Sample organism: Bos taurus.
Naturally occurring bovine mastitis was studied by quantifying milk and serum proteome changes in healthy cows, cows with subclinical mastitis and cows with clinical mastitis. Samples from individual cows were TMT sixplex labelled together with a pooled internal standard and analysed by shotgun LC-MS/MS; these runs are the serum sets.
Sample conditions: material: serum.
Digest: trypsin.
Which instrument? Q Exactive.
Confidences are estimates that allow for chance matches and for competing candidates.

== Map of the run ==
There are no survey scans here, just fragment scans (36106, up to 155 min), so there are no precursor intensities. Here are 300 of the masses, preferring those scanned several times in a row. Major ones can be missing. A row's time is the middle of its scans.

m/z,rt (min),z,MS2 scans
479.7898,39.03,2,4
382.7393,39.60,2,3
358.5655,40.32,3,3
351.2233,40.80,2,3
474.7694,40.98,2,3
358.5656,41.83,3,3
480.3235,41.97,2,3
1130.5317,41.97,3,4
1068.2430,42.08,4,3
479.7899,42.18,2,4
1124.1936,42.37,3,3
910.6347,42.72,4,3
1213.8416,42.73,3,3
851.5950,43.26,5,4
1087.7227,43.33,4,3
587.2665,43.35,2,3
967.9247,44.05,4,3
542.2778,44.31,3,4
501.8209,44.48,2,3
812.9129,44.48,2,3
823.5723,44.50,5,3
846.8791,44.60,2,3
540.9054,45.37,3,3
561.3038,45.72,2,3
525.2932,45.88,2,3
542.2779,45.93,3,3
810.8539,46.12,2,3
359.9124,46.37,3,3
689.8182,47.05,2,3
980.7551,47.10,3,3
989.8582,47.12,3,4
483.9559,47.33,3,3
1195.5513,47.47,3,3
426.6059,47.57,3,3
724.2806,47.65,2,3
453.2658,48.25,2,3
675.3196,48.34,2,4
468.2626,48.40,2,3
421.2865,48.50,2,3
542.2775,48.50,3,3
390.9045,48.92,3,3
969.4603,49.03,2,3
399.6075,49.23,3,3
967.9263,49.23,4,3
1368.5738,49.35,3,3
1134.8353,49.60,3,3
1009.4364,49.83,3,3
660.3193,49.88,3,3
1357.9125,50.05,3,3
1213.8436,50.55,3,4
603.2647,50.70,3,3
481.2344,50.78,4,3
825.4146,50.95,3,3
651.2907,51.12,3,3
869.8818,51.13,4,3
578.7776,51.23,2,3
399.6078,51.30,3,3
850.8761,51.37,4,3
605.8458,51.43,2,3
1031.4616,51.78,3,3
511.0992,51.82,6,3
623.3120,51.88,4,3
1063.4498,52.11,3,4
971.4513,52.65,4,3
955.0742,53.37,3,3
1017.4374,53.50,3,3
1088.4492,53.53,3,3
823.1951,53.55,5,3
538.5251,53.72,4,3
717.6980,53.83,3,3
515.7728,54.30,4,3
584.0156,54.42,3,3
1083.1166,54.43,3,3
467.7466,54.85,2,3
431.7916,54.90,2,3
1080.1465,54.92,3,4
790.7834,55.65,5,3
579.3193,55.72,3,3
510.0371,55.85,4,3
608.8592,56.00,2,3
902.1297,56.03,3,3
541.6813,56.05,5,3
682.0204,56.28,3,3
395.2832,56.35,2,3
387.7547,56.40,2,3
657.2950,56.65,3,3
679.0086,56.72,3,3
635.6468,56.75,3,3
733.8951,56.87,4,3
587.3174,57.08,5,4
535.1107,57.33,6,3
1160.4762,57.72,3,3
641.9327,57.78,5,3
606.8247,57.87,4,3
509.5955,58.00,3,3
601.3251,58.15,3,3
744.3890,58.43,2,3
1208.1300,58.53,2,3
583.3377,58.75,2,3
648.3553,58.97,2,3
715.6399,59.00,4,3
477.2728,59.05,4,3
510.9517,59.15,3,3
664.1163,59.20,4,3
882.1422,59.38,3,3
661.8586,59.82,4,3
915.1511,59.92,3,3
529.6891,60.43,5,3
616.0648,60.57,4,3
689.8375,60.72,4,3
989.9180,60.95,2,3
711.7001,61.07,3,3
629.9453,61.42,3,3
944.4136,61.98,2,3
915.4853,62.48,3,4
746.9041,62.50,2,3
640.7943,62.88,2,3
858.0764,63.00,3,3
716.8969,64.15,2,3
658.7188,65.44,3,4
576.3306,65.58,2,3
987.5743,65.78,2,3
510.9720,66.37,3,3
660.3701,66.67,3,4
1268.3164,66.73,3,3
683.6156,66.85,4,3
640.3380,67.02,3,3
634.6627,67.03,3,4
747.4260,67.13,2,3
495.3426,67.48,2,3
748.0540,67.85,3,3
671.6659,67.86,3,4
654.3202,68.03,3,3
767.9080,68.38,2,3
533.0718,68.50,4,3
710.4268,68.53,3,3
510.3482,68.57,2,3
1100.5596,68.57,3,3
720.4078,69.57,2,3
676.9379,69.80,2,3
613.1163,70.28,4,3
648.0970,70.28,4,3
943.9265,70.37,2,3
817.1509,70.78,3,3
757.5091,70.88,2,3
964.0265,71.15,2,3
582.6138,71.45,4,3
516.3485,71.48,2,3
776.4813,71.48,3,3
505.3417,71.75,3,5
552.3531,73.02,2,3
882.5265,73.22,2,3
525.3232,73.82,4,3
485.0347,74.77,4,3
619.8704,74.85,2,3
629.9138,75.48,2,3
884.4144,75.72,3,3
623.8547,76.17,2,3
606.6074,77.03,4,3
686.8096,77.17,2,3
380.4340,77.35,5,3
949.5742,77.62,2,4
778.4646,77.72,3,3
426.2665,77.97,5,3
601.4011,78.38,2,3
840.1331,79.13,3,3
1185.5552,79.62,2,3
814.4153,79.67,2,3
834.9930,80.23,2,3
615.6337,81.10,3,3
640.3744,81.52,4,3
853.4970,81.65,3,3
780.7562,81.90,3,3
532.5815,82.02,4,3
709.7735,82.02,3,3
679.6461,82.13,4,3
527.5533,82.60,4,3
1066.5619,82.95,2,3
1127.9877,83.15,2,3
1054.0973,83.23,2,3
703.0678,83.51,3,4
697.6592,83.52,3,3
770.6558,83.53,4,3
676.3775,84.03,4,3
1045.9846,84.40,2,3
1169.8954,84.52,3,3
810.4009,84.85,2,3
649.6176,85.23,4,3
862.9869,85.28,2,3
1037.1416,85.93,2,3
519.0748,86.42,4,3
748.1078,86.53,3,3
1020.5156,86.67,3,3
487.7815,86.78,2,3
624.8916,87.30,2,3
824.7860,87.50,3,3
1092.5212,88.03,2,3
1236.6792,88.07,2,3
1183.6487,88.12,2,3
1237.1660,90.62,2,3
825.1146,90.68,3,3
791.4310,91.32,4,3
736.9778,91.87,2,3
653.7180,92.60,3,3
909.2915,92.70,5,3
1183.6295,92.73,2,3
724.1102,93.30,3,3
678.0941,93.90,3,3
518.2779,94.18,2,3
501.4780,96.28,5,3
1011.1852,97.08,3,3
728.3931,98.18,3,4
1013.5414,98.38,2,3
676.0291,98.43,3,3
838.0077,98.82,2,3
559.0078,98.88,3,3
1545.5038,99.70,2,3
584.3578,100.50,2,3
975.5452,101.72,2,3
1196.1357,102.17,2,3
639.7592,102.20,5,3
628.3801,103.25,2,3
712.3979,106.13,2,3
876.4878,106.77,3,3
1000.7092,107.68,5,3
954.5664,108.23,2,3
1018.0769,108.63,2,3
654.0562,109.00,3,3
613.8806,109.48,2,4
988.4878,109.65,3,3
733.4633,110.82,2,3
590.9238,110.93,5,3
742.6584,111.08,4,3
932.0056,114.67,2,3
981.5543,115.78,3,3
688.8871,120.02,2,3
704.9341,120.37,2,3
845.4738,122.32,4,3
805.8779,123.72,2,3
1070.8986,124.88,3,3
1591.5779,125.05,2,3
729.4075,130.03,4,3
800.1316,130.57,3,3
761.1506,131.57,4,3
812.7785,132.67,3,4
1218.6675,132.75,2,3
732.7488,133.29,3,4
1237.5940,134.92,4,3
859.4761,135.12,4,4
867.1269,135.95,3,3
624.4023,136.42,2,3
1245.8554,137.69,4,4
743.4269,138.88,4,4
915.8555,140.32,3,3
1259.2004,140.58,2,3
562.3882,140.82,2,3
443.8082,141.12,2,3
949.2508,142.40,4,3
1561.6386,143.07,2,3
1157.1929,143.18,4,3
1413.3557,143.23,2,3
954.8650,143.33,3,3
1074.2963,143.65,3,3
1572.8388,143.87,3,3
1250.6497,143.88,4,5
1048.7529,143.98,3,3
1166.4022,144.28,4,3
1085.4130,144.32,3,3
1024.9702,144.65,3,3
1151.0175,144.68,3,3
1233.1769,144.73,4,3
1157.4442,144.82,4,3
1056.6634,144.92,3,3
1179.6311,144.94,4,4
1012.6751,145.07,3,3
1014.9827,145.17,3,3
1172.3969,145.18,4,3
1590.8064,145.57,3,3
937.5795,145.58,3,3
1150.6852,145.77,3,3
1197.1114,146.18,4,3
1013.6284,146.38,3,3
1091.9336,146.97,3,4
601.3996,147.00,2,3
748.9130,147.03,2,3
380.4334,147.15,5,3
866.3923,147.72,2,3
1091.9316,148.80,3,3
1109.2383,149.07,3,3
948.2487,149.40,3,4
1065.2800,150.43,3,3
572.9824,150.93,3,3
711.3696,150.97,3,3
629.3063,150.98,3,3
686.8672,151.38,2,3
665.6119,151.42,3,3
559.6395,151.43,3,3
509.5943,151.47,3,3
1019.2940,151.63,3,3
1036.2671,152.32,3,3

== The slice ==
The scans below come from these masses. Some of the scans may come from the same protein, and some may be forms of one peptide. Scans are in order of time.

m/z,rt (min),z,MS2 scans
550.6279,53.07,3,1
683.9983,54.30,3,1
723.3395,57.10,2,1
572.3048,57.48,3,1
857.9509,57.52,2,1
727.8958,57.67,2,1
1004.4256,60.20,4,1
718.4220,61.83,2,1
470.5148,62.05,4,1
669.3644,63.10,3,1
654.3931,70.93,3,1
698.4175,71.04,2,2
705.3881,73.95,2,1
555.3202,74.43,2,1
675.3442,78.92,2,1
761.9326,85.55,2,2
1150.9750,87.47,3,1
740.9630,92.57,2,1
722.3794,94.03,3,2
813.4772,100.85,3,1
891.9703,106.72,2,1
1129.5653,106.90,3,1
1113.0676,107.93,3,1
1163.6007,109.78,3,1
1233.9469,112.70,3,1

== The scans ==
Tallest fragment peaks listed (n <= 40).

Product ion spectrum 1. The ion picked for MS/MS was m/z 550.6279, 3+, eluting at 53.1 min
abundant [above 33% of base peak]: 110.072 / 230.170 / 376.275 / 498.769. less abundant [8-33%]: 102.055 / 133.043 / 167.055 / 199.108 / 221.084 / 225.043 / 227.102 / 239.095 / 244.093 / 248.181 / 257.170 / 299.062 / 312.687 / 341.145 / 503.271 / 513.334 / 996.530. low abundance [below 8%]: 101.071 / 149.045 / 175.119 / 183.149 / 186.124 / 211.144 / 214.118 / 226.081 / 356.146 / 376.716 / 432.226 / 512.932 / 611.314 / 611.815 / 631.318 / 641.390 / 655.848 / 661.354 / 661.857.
Best match: LPENVTPEEQHK[TMT6plex]
ID confidence: almost certain
Next best: none found
Explained peaks:
- 376.275: y1
- 513.334: y2
- 257.170: y2 2+
- 641.390: y3
- 996.530: y6
- 498.769: y6 2+
- 655.848: y9 2+
- 512.932: y11 3+
- 211.144: b2
- 312.687: y3-NH3 2+
- 376.716: y4-H2O 2+
- 183.149: a2
- 186.124: int. NV-CO
- 199.108: int. TP
- 214.118: int. NV
- 226.081: int. EN-H2O
- 227.102: int. PE
- 244.093: int. EN
- 341.145: int. PEN
- 356.146: int. PEE
- 101.071: Imm-Q
- 102.055: Imm-E
- 110.072: Imm-H
- 230.170: tag ion

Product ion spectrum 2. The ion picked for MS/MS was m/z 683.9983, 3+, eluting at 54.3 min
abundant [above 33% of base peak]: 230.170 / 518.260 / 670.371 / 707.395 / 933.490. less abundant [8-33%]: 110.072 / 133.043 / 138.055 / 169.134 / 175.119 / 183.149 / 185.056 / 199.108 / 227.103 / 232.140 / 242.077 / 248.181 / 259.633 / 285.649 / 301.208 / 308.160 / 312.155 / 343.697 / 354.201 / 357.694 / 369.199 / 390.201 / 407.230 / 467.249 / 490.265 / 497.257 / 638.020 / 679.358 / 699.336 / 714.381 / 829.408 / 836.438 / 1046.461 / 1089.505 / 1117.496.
Best match: [TMT6plex]-C[Carbamidomethyl]QPVDC[Carbamidomethyl]GAPEPIQHGR
ID confidence: almost certain
Next best: none found
Explained peaks:
- 175.119: y1
- 232.140: y2
- 369.199: y3
- 497.257: y4
- 707.395: y6
- 354.201: y6 2+
- 836.438: y7
- 933.490: y8
- 467.249: y8 2+
- 390.201: b1
- 518.260: b2
- 714.381: b4
- 829.408: b5
- 1046.461: b7
- 1117.496: b8
- 490.265: a2
- 1089.505: a8
- 199.108: int. PE-CO
- 227.103: int. PE
- 312.155: int. PVD
- 110.072: Imm-H
- 133.043: Imm-C(cam)
- 230.170: tag ion

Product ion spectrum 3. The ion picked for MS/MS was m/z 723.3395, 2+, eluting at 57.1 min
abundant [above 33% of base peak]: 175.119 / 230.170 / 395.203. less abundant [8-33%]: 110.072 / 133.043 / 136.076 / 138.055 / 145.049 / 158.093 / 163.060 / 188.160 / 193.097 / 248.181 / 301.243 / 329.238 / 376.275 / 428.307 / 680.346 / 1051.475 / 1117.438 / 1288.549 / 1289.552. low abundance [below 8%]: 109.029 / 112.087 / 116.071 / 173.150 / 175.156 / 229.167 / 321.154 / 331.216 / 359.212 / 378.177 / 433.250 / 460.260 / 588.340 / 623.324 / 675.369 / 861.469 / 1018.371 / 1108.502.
Best match: [TMT6plex]-VVC[Carbamidomethyl]SC[Carbamidomethyl]TDGYR
ID confidence: almost certain
Next best: none found
Explained peaks:
- 175.119: y1
- 395.203: y3
- 1018.371: y8
- 1117.438: y9
- 329.238: b1
- 428.307: b2
- 588.340: b3
- 675.369: b4
- 1051.475: b7
- 1108.502: b8
- 158.093: y1-NH3
- 321.154: y2-NH3
- 378.177: y3-NH3
- 301.243: a1
- 112.087: Imm-R-NH3
- 133.043: Imm-C(cam)
- 136.076: Imm-Y
- 230.170: tag ion

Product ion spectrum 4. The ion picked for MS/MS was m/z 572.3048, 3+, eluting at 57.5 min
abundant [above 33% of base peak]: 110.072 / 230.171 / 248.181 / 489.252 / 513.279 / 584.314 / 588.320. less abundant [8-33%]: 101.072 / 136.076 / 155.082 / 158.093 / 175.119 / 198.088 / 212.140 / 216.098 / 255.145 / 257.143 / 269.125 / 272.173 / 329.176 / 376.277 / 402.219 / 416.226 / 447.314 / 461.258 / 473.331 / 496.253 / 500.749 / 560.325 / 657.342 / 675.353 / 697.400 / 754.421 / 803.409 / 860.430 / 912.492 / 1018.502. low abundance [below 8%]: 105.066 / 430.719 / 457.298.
Best match: [TMT6plex]-GDSVSQGTGLAPGSPR
ID confidence: almost certain
Next best: none found
Explained peaks:
- 175.119: y1
- 272.173: y2
- 416.226: y4
- 513.279: y5
- 257.143: y5 2+
- 584.314: y6
- 697.400: y7
- 754.421: y8
- 912.492: y10
- 657.342: y14 2+
- 402.219: b2
- 489.252: b3
- 588.320: b4
- 675.353: b5
- 803.409: b6
- 860.430: b7
- 1018.502: b9
- 158.093: y1-NH3
- 255.145: y2-NH3
- 496.253: y5-NH3
- 461.258: a3
- 560.325: a4
- 155.082: int. PG
- 198.088: int. SQ-H2O
- 216.098: int. SQ
- 101.072: Imm-Q
- 230.171: tag ion

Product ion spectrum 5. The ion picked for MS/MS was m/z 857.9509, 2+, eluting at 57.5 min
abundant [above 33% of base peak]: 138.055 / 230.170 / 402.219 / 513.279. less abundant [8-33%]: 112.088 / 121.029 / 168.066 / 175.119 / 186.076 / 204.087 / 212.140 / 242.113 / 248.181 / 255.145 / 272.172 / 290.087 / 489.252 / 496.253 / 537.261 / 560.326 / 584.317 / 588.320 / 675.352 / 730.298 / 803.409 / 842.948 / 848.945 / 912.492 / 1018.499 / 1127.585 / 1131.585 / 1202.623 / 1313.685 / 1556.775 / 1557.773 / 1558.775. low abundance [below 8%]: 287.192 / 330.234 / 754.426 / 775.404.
The same neutral mass as scan 4, in a different charge state and at about the same time. Shared peaks include that scan's b6, b9, y1, y2, y5, y6, y8 and y10.
Best match: [TMT6plex]-GDSVSQGTGLAPGSPR
ID confidence: almost certain
Next best: none found
Explained peaks:
- 175.119: y1
- 272.172: y2
- 513.279: y5
- 584.317: y6
- 754.426: y8
- 912.492: y10
- 1127.585: y12
- 1313.685: y14
- 287.192: b1
- 402.219: b2
- 489.252: b3
- 588.320: b4
- 675.352: b5
- 803.409: b6
- 1018.499: b9
- 1131.585: b10
- 1202.623: b11
- 255.145: y2-NH3
- 496.253: y5-NH3
- 560.326: a4
- 848.945: prec-H2O 2+
- 242.113: int. PGS
- 112.088: Imm-R-NH3
- 230.170: tag ion

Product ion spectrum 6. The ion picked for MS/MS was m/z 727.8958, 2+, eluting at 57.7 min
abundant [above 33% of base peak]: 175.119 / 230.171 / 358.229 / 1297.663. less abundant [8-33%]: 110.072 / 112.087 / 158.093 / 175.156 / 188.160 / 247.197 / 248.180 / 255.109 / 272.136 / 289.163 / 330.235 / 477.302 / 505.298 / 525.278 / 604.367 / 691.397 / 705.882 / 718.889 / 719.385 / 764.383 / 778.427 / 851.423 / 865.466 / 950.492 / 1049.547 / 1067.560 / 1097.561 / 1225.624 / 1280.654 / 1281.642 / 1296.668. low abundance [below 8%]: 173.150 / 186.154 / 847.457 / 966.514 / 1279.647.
Best match: [TMT6plex]-QFVSSSTTVNR
ID confidence: almost certain
Next best: none found
Explained peaks:
- 175.119: y1
- 289.163: y2
- 851.423: y8
- 950.492: y9
- 1097.561: y10
- 358.229: b1
- 505.298: b2
- 604.367: b3
- 691.397: b4
- 778.427: b5
- 865.466: b6
- 966.514: b7
- 1067.560: b8
- 158.093: y1-NH3
- 272.136: y2-NH3
- 847.457: b6-H2O
- 1049.547: b8-H2O
- 330.235: a1
- 477.302: a2
- 718.889: prec-H2O 2+
- 719.385: prec-NH3 2+
- 112.087: Imm-R-NH3
- 230.171: tag ion

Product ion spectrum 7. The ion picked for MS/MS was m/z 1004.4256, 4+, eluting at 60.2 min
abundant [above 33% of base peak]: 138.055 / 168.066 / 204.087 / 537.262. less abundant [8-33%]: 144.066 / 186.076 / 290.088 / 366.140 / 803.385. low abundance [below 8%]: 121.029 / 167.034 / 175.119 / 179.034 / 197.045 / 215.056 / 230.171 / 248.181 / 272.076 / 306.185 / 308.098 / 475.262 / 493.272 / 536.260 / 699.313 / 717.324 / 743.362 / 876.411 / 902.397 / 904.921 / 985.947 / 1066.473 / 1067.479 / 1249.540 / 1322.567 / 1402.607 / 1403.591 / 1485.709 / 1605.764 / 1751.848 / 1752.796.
Best match: unknown

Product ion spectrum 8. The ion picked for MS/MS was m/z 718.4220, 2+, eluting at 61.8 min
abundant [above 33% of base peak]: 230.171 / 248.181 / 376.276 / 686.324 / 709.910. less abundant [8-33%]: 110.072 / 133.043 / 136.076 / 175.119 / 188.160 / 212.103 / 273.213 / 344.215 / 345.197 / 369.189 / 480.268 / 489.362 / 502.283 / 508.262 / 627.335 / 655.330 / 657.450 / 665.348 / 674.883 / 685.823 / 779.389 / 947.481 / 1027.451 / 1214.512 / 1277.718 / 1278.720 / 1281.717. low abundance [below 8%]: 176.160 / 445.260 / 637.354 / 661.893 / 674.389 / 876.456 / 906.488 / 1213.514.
Best match: [TMT6plex]-NTGYNPALK[TMT6plex]
ID confidence: almost certain
Next best: none found
Explained peaks:
- 376.276: y1
- 489.362: y2
- 657.450: y4
- 344.215: b1
- 445.260: b2
- 502.283: b3
- 665.348: b4
- 779.389: b5
- 947.481: b7
- 637.354: a4
- 709.910: prec-NH3 2+
- 136.076: Imm-Y
- 230.171: tag ion

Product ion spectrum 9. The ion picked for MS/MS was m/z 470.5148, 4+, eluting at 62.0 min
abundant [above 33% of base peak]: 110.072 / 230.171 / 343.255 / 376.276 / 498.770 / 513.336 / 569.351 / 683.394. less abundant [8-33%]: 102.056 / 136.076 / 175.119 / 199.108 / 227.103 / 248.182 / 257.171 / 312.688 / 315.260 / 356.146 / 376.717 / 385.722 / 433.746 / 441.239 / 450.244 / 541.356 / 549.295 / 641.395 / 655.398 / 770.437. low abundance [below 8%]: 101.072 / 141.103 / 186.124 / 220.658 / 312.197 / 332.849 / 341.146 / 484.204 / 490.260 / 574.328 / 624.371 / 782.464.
Against scan 1, this peptide measures about 229.17 Da heavier. Recurring here: that scan's y1, y2, y2 2+, y3 and y6 2+.
Best match: [TMT6plex]-LPENVTPEEQHK[TMT6plex]
ID confidence: almost certain
Next best: none found
Explained peaks:
- 376.276: y1
- 513.336: y2
- 257.171: y2 2+
- 641.395: y3
- 770.437: y4
- 385.722: y4 2+
- 450.244: y5 2+
- 498.770: y6 2+
- 332.849: y6 3+
- 549.295: y7 2+
- 343.255: b1
- 569.351: b3
- 683.394: b4
- 782.464: b5
- 624.371: y3-NH3
- 312.688: y3-NH3 2+
- 376.717: y4-H2O 2+
- 441.239: y5-H2O 2+
- 490.260: y6-NH3 2+
- 315.260: a1
- 541.356: a3
- 655.398: a4
- 199.108: int. TP
- 227.103: int. PE
- 341.146: int. PEN
- 356.146: int. PEE
- 484.204: int. PEEQ
- 101.072: Imm-Q
- 102.056: Imm-E
- 110.072: Imm-H
- 230.171: tag ion

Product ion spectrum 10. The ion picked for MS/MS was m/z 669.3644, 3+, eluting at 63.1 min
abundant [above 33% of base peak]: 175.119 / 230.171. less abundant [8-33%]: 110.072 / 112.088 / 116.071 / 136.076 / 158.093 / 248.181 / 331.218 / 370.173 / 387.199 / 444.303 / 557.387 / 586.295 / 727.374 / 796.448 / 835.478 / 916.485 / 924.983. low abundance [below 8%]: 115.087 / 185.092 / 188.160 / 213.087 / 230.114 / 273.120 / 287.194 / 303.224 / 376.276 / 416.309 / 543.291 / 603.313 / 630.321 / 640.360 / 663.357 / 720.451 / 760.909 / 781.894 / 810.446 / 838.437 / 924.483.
Best match: [TMT6plex]-TIIYSTTNRPSGVPDR
ID confidence: more likely than not
Next best: none found
Explained peaks:
- 175.119: y1
- 387.199: y3
- 543.291: y5
- 630.321: y6
- 727.374: y7
- 781.894: y14 2+
- 838.437: y15 2+
- 331.218: b1
- 444.303: b2
- 557.387: b3
- 720.451: b4
- 640.360: b9 2+
- 760.909: b12 2+
- 810.446: b13 2+
- 916.485: b15 2+
- 158.093: y1-NH3
- 273.120: y2-NH3
- 370.173: y3-NH3
- 303.224: a1
- 416.309: a2
- 663.357: prec-H2O 3+
- 185.092: int. PS
- 213.087: int. PD
- 112.088: Imm-R-NH3
- 136.076: Imm-Y
- 230.171: tag ion

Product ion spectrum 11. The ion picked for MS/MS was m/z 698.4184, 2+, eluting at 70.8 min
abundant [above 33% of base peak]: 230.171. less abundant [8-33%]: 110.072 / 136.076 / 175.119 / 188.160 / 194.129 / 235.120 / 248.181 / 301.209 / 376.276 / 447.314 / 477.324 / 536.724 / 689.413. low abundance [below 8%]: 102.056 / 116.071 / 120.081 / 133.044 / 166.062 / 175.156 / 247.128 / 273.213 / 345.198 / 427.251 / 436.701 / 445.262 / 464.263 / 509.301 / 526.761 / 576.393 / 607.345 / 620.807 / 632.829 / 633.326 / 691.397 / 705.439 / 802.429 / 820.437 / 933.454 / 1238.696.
Best match: HPPLFLDTVK[TMT6plex]
ID confidence: about even
Next best: [TMT6plex]-AFVSGELSK[TMT6plex] (less likely)
Explained peaks, assuming the first:
- 376.276: y1
- 576.393: y3
- 235.120: b2
- 445.262: b4
- 820.437: b7
- 802.429: b7-H2O
- 689.413: prec-H2O 2+
- 110.072: Imm-H
- 120.081: Imm-F
- 230.171: tag ion

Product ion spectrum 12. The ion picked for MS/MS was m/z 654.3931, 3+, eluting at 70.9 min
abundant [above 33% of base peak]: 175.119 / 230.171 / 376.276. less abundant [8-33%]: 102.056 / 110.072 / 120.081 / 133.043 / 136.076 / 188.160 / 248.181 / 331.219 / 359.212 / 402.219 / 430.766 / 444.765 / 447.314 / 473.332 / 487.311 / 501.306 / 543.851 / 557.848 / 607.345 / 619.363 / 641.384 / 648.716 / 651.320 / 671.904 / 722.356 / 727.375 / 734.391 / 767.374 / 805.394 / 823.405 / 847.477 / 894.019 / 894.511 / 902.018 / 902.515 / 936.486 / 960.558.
Best match: [TMT6plex]-GDK[TMT6plex]ELLIDNEK[TMT6plex]
ID confidence: almost certain
Next best: none found
Explained peaks:
- 376.276: y1
- 619.363: y3
- 734.391: y4
- 847.477: y5
- 960.558: y6
- 402.219: b2
- 444.765: b4 2+
- 501.306: b5 2+
- 557.848: b6 2+
- 671.904: b8 2+
- 487.311: y2-H2O
- 648.716: prec-NH3 3+
- 102.056: Imm-E
- 230.171: tag ion
Probable second peptide in the scan: [TMT6plex]-EYEATLEEC[Carbamidomethyl]C[Carbamidomethyl]AK[TMT6plex]/3 at m/z 654.32, with y2 447.314, y3 607.345, b3 651.320, b4 722.356, y4 767.374, b5 823.405, b6 936.486

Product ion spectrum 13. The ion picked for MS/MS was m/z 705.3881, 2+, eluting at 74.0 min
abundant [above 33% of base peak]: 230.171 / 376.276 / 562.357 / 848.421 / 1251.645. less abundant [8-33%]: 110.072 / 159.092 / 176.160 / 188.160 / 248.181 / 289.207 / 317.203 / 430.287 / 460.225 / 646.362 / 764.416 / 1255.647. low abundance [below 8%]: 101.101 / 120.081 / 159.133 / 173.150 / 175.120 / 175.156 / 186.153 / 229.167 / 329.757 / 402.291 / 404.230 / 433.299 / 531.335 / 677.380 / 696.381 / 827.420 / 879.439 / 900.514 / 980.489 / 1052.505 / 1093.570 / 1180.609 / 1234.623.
Best match: [TMT6plex]-SLTDSDWK[TMT6plex]
ID confidence: almost certain
Next best: none found
Explained peaks:
- 376.276: y1
- 562.357: y2
- 677.380: y3
- 764.416: y4
- 879.439: y5
- 980.489: y6
- 1093.570: y7
- 317.203: b1
- 430.287: b2
- 531.335: b3
- 646.362: b4
- 848.421: b6
- 289.207: a1
- 402.291: a2
- 696.381: prec-H2O 2+
- 159.092: Imm-W
- 230.171: tag ion

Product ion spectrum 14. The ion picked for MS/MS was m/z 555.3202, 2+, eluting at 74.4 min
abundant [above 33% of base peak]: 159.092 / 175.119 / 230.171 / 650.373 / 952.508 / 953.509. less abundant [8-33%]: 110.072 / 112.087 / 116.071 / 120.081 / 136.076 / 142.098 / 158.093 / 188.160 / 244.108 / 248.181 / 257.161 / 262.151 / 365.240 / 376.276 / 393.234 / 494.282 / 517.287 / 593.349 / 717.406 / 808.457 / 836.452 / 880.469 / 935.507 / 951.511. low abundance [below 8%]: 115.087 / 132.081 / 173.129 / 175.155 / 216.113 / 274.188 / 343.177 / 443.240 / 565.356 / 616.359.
Best match: [TMT6plex]-YTREGVR
ID confidence: about even
Next best: none found
Explained peaks:
- 175.119: y1
- 274.188: y2
- 616.359: y5
- 717.406: y6
- 393.234: b1
- 494.282: b2
- 650.373: b3
- 836.452: b5
- 935.507: b6
- 158.093: y1-NH3
- 257.161: y2-NH3
- 365.240: a1
- 808.457: a5
- 112.087: Imm-R-NH3
- 136.076: Imm-Y
- 230.171: tag ion

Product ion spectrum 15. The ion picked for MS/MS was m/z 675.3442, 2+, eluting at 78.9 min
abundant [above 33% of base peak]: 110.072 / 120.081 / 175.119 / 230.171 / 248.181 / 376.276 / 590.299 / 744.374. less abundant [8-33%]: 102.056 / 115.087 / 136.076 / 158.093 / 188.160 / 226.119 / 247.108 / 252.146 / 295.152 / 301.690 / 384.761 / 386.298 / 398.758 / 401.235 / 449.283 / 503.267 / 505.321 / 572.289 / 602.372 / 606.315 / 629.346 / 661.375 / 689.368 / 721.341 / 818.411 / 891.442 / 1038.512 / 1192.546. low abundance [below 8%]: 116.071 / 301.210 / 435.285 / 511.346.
Best match: [TMT6plex]-GNLDDFFHR
ID confidence: almost certain
Next best: none found
Explained peaks:
- 175.119: y1
- 606.315: y4
- 721.341: y5
- 401.235: b2
- 629.346: b4
- 744.374: b5
- 891.442: b6
- 1038.512: b7
- 158.093: y1-NH3
- 295.152: y2-NH3
- 110.072: Imm-H
- 120.081: Imm-F
- 230.171: tag ion

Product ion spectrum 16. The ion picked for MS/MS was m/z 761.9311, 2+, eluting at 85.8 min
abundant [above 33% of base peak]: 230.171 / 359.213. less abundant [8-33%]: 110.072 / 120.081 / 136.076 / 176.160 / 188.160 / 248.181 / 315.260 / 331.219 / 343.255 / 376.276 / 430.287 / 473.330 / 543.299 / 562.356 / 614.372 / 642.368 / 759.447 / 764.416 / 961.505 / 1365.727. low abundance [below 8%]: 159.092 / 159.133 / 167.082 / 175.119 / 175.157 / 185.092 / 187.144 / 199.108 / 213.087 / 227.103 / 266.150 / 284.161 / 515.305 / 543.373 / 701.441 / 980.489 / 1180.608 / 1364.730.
Against scan 13, the neutral mass is about 113.09 Da heavier. Recurring here: that scan's y1, y2, y4 and y6. Moved by the same mass: that scan's b1 to 430.287 (b2 here), b2 to 543.373 (b3 here), b4 to 759.447 (b5 here), b6 to 961.505 (b7 here).
Best match: [TMT6plex]-LSLTDSDWK[TMT6plex]
ID confidence: almost certain
Next best: none found
Explained peaks:
- 376.276: y1
- 562.356: y2
- 764.416: y4
- 980.489: y6
- 1180.608: y8
- 343.255: b1
- 430.287: b2
- 543.373: b3
- 759.447: b5
- 961.505: b7
- 315.260: a1
- 159.092: Imm-W
- 230.171: tag ion

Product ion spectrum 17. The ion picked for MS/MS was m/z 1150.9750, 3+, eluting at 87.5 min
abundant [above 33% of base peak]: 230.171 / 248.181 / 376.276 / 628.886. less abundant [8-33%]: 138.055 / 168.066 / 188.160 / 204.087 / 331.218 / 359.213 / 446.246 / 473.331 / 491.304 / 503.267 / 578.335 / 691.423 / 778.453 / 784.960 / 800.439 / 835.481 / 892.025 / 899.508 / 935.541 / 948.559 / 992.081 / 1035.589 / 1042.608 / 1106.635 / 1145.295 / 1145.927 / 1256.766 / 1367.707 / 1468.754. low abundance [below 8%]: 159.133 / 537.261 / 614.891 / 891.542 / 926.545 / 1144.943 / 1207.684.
Best match: [TMT6plex]-ESGPSLVK[TMT6plex]PSQTLSLTC[Carbamidomethyl]TASGLSLSDK[TMT6plex]
ID confidence: more likely than not
Next best: none found
Explained peaks:
- 376.276: y1
- 491.304: y2
- 578.335: y3
- 691.423: y4
- 778.453: y5
- 891.542: y6
- 948.559: y7
- 1035.589: y8
- 1106.635: y9
- 1207.684: y10
- 1367.707: y11
- 1468.754: y12
- 359.213: b1
- 446.246: b2
- 503.267: b3
- 800.439: b6
- 899.508: b7
- 1256.766: b8
- 628.886: b8 2+
- 784.960: b11 2+
- 835.481: b12 2+
- 892.025: b13 2+
- 935.541: b14 2+
- 992.081: b15 2+
- 1042.608: b16 2+
- 926.545: b14-H2O 2+
- 331.218: a1
- 1145.295: prec-NH3 3+
- 230.171: tag ion

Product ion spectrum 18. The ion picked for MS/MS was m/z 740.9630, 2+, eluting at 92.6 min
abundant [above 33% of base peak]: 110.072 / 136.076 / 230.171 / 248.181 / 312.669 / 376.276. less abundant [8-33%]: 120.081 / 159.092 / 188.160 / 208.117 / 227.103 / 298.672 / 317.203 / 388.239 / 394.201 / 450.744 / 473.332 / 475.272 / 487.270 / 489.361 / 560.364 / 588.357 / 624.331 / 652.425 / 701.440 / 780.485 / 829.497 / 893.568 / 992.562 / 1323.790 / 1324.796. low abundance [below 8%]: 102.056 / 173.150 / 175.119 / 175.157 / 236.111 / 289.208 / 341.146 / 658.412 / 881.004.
Best match: [TMT6plex]-SASILQYLK[TMT6plex]
ID confidence: almost certain
Next best: none found
Explained peaks:
- 376.276: y1
- 489.361: y2
- 652.425: y3
- 780.485: y4
- 893.568: y5
- 317.203: b1
- 388.239: b2
- 475.272: b3
- 588.357: b4
- 701.440: b5
- 829.497: b6
- 992.562: b7
- 289.208: a1
- 560.364: a4
- 136.076: Imm-Y
- 230.171: tag ion

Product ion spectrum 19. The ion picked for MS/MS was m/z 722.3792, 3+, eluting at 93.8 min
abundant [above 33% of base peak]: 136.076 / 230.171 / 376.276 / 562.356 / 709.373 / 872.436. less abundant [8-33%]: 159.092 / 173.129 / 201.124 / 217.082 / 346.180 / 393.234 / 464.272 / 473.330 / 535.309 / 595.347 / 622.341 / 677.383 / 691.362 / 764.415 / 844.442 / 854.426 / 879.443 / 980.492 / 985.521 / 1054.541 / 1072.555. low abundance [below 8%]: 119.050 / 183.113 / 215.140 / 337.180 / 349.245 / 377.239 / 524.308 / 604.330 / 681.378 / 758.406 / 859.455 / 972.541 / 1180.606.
Against scan 16, this peptide measures about 642.27 Da heavier. Shared peaks include scan 16's y1, y2, y4, y6 and y8. Moved by the same mass: scan 16's b1 to 985.521 (b7 here), b2 to 1072.555 (b8 here).
Best match: [TMT6plex]-YAASSYLSLTDSDWK[TMT6plex]
ID confidence: almost certain
Next best: none found
Explained peaks:
- 376.276: y1
- 562.356: y2
- 677.383: y3
- 764.415: y4
- 879.443: y5
- 980.492: y6
- 1180.606: y8
- 393.234: b1
- 464.272: b2
- 535.309: b3
- 622.341: b4
- 709.373: b5
- 872.436: b6
- 985.521: b7
- 1072.555: b8
- 604.330: b4-H2O
- 691.362: b5-H2O
- 854.426: b6-H2O
- 1054.541: b8-H2O
- 681.378: a5
- 844.442: a6
- 173.129: int. LS-CO
- 183.113: int. LS-H2O
- 201.124: int. LS
- 215.140: int. LT
- 217.082: int. TD
- 136.076: Imm-Y
- 159.092: Imm-W
- 230.171: tag ion
Probable second peptide in the scan: [TMT6plex]-FFAYTLPK[TMT6plex]/2 at m/z 722.94, with y2 473.330, b2 524.308, b3 595.347, b4 758.406, b5 859.455, b6 972.541

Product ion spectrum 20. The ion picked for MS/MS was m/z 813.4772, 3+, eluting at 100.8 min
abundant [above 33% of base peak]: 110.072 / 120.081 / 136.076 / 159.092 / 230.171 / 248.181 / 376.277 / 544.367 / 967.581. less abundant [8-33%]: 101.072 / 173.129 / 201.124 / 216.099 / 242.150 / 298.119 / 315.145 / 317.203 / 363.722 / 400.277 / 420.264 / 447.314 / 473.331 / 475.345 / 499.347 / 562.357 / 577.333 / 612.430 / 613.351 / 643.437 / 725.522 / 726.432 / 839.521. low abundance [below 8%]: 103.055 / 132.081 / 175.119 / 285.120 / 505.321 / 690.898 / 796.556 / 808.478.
Best match: [TMT6plex]-SPAQILQWQVLSNTVPAK[TMT6plex]
ID confidence: almost certain
Next best: none found
Explained peaks:
- 376.277: y1
- 447.314: y2
- 544.367: y3
- 643.437: y4
- 317.203: b1
- 613.351: b4
- 726.432: b5
- 839.521: b6
- 967.581: b7
- 101.072: Imm-Q
- 159.092: Imm-W
- 230.171: tag ion

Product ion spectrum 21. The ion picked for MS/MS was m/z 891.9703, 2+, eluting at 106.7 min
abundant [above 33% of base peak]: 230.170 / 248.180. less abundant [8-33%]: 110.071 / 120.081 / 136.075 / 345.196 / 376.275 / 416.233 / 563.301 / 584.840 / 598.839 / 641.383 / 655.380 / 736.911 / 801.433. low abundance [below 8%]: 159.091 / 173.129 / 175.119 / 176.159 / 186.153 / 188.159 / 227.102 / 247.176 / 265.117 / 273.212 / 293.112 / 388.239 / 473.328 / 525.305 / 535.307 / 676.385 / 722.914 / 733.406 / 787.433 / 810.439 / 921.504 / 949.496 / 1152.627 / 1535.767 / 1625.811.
Best match: [TMT6plex]-DAFIRFTNQTQGR
ID confidence: about even
Next best: none found
Explained peaks:
- 175.119: y1
- 345.196: b1
- 416.233: b2
- 563.301: b3
- 676.385: b4
- 388.239: a2
- 535.307: a3
- 120.081: Imm-F
- 230.170: tag ion

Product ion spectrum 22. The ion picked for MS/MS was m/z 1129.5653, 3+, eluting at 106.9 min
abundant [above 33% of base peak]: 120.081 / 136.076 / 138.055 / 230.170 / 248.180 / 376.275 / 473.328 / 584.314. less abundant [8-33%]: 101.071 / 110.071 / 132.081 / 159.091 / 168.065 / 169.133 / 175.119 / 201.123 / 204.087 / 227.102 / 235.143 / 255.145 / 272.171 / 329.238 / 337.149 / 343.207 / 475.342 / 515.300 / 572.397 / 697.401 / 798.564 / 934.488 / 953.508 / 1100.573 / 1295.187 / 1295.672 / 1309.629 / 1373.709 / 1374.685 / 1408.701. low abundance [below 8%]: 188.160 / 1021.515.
Best match: [TMT6plex]-VSITC[Carbamidomethyl]SGSSSNVGTGNYVTWFQQIPGSAPR
ID confidence: highly likely
Next best: none found
Explained peaks:
- 175.119: y1
- 272.171: y2
- 343.207: y3
- 584.314: y6
- 697.401: y7
- 953.508: y9
- 1100.573: y10
- 329.238: b1
- 934.488: b7
- 1021.515: b8
- 1309.629: b11
- 1408.701: b12
- 255.145: y2-NH3
- 101.071: Imm-Q
- 120.081: Imm-F
- 136.076: Imm-Y
- 159.091: Imm-W
- 230.170: tag ion

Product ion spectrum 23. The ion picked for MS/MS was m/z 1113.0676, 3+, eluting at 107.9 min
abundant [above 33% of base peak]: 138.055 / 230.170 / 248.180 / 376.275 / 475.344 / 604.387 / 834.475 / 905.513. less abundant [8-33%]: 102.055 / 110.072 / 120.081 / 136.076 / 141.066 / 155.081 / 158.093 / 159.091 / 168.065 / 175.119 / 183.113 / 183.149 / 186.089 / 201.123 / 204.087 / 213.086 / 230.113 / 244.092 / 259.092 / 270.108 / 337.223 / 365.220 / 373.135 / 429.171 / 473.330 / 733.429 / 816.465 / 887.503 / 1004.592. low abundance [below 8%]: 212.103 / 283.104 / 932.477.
Best match: no confident match

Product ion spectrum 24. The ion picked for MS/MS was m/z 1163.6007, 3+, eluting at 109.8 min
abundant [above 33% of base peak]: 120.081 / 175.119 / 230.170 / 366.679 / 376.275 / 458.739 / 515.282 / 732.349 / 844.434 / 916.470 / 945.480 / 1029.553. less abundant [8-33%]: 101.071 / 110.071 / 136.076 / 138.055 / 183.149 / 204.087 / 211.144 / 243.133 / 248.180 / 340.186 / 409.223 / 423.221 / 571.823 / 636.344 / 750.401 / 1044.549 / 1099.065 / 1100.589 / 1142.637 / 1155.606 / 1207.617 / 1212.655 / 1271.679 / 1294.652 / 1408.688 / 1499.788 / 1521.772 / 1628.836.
Best match: [TMT6plex]-YSHDIALLELDEPLELNSYVTPIC[Carbamidomethyl]IADR
ID confidence: almost certain
Next best: none found
Explained peaks:
- 175.119: y1
- 844.434: y7
- 945.480: y8
- 1044.549: y9
- 1207.617: y10
- 1294.652: y11
- 1408.688: y12
- 1521.772: y13
- 732.349: b4
- 366.679: b4 2+
- 423.221: b5 2+
- 916.470: b6
- 458.739: b6 2+
- 1029.553: b7
- 515.282: b7 2+
- 1142.637: b8
- 571.823: b8 2+
- 1271.679: b9
- 636.344: b9 2+
- 1499.788: b11
- 750.401: b11 2+
- 1628.836: b12
- 183.149: int. PL-CO
- 211.144: int. PL
- 243.133: int. LE
- 340.186: int. EPL
- 110.071: Imm-H
- 136.076: Imm-Y
- 230.170: tag ion

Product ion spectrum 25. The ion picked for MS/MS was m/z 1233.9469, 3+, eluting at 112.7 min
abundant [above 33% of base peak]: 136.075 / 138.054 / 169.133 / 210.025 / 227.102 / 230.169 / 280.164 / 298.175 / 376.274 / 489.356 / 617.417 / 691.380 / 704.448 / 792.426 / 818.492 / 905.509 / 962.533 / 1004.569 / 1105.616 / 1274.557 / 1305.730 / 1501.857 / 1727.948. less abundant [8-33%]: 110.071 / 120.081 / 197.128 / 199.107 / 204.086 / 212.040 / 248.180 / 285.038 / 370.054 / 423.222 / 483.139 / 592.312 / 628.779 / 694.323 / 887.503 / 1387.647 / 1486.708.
Best match: not identified

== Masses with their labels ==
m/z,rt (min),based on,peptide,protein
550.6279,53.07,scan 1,LPENVTPEEQHK[TMT6plex],SERPINA3-6 (or a close relative)
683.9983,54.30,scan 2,[TMT6plex]-C[Carbamidomethyl]QPVDC[Carbamidomethyl]GAPEPIQHGR,C1S
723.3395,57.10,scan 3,[TMT6plex]-VVC[Carbamidomethyl]SC[Carbamidomethyl]TDGYR,F9
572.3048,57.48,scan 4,[TMT6plex]-GDSVSQGTGLAPGSPR,FGA
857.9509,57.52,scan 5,[TMT6plex]-GDSVSQGTGLAPGSPR,FGA
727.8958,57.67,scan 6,[TMT6plex]-QFVSSSTTVNR,FGA
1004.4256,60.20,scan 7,no label,-
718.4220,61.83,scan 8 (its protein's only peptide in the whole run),[TMT6plex]-NTGYNPALK[TMT6plex],Ig heavy chain variable region (A0A6B9SDZ9) (rests on one peptide)
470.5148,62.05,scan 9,[TMT6plex]-LPENVTPEEQHK[TMT6plex],SERPINA3-6 (or a close relative)
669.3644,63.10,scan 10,[TMT6plex]-TIIYSTTNRPSGVPDR (uncertain),-
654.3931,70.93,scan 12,[TMT6plex]-GDK[TMT6plex]ELLIDNEK[TMT6plex],FGA
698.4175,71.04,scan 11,HPPLFLDTVK[TMT6plex] (uncertain),"PEX11A, if the peptide is right"
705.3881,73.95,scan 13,[TMT6plex]-SLTDSDWK[TMT6plex],Ig-like domain-containing protein (A0AAA9TYE7)
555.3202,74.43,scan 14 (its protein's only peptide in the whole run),[TMT6plex]-YTREGVR (uncertain),"WWP1, if the peptide is right (rests on one peptide)"
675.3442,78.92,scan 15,[TMT6plex]-GNLDDFFHR,FGA
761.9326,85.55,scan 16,[TMT6plex]-LSLTDSDWK[TMT6plex],Ig-like domain-containing protein (A0AAA9TYE7)
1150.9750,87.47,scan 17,[TMT6plex]-ESGPSLVK[TMT6plex]PSQTLSLTC[Carbamidomethyl]TASGLSLSDK[TMT6plex] (uncertain),-
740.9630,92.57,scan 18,[TMT6plex]-SASILQYLK[TMT6plex],F9
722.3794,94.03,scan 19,[TMT6plex]-YAASSYLSLTDSDWK[TMT6plex],Ig-like domain-containing protein (A0AAA9TYE7)
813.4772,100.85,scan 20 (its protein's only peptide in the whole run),[TMT6plex]-SPAQILQWQVLSNTVPAK[TMT6plex],CSN3 (rests on one peptide)
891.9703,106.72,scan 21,[TMT6plex]-DAFIRFTNQTQGR (uncertain),"PEX11A, if the peptide is right"
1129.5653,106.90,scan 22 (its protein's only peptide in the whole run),[TMT6plex]-VSITC[Carbamidomethyl]SGSSSNVGTGNYVTWFQQIPGSAPR,Ig lamda chain variable region (A0A6B9SDX6) (rests on one peptide)
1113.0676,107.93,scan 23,no label,-
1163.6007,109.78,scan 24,[TMT6plex]-YSHDIALLELDEPLELNSYVTPIC[Carbamidomethyl]IADR,F9
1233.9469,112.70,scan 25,no label,-

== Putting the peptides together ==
- Scans 3, 18 and 24: 3 peptides of Coagulation factor IX (F9, P00741). These scans cover residues 153-162, 313-340 and 366-374 of its 462 residues.
- Scans 4, 5, 6, 12 and 15: 4 peptides of Fibrinogen alpha chain (FGA, P02672). These scans cover residues 275-290, 432-442, 500-508 and 550-560 of its 615 residues.
- Scans 13, 16 and 19: 3 peptides of Ig-like domain-containing protein (A0AAA9TYE7). These scans cover residues 66-80 of its 106 residues.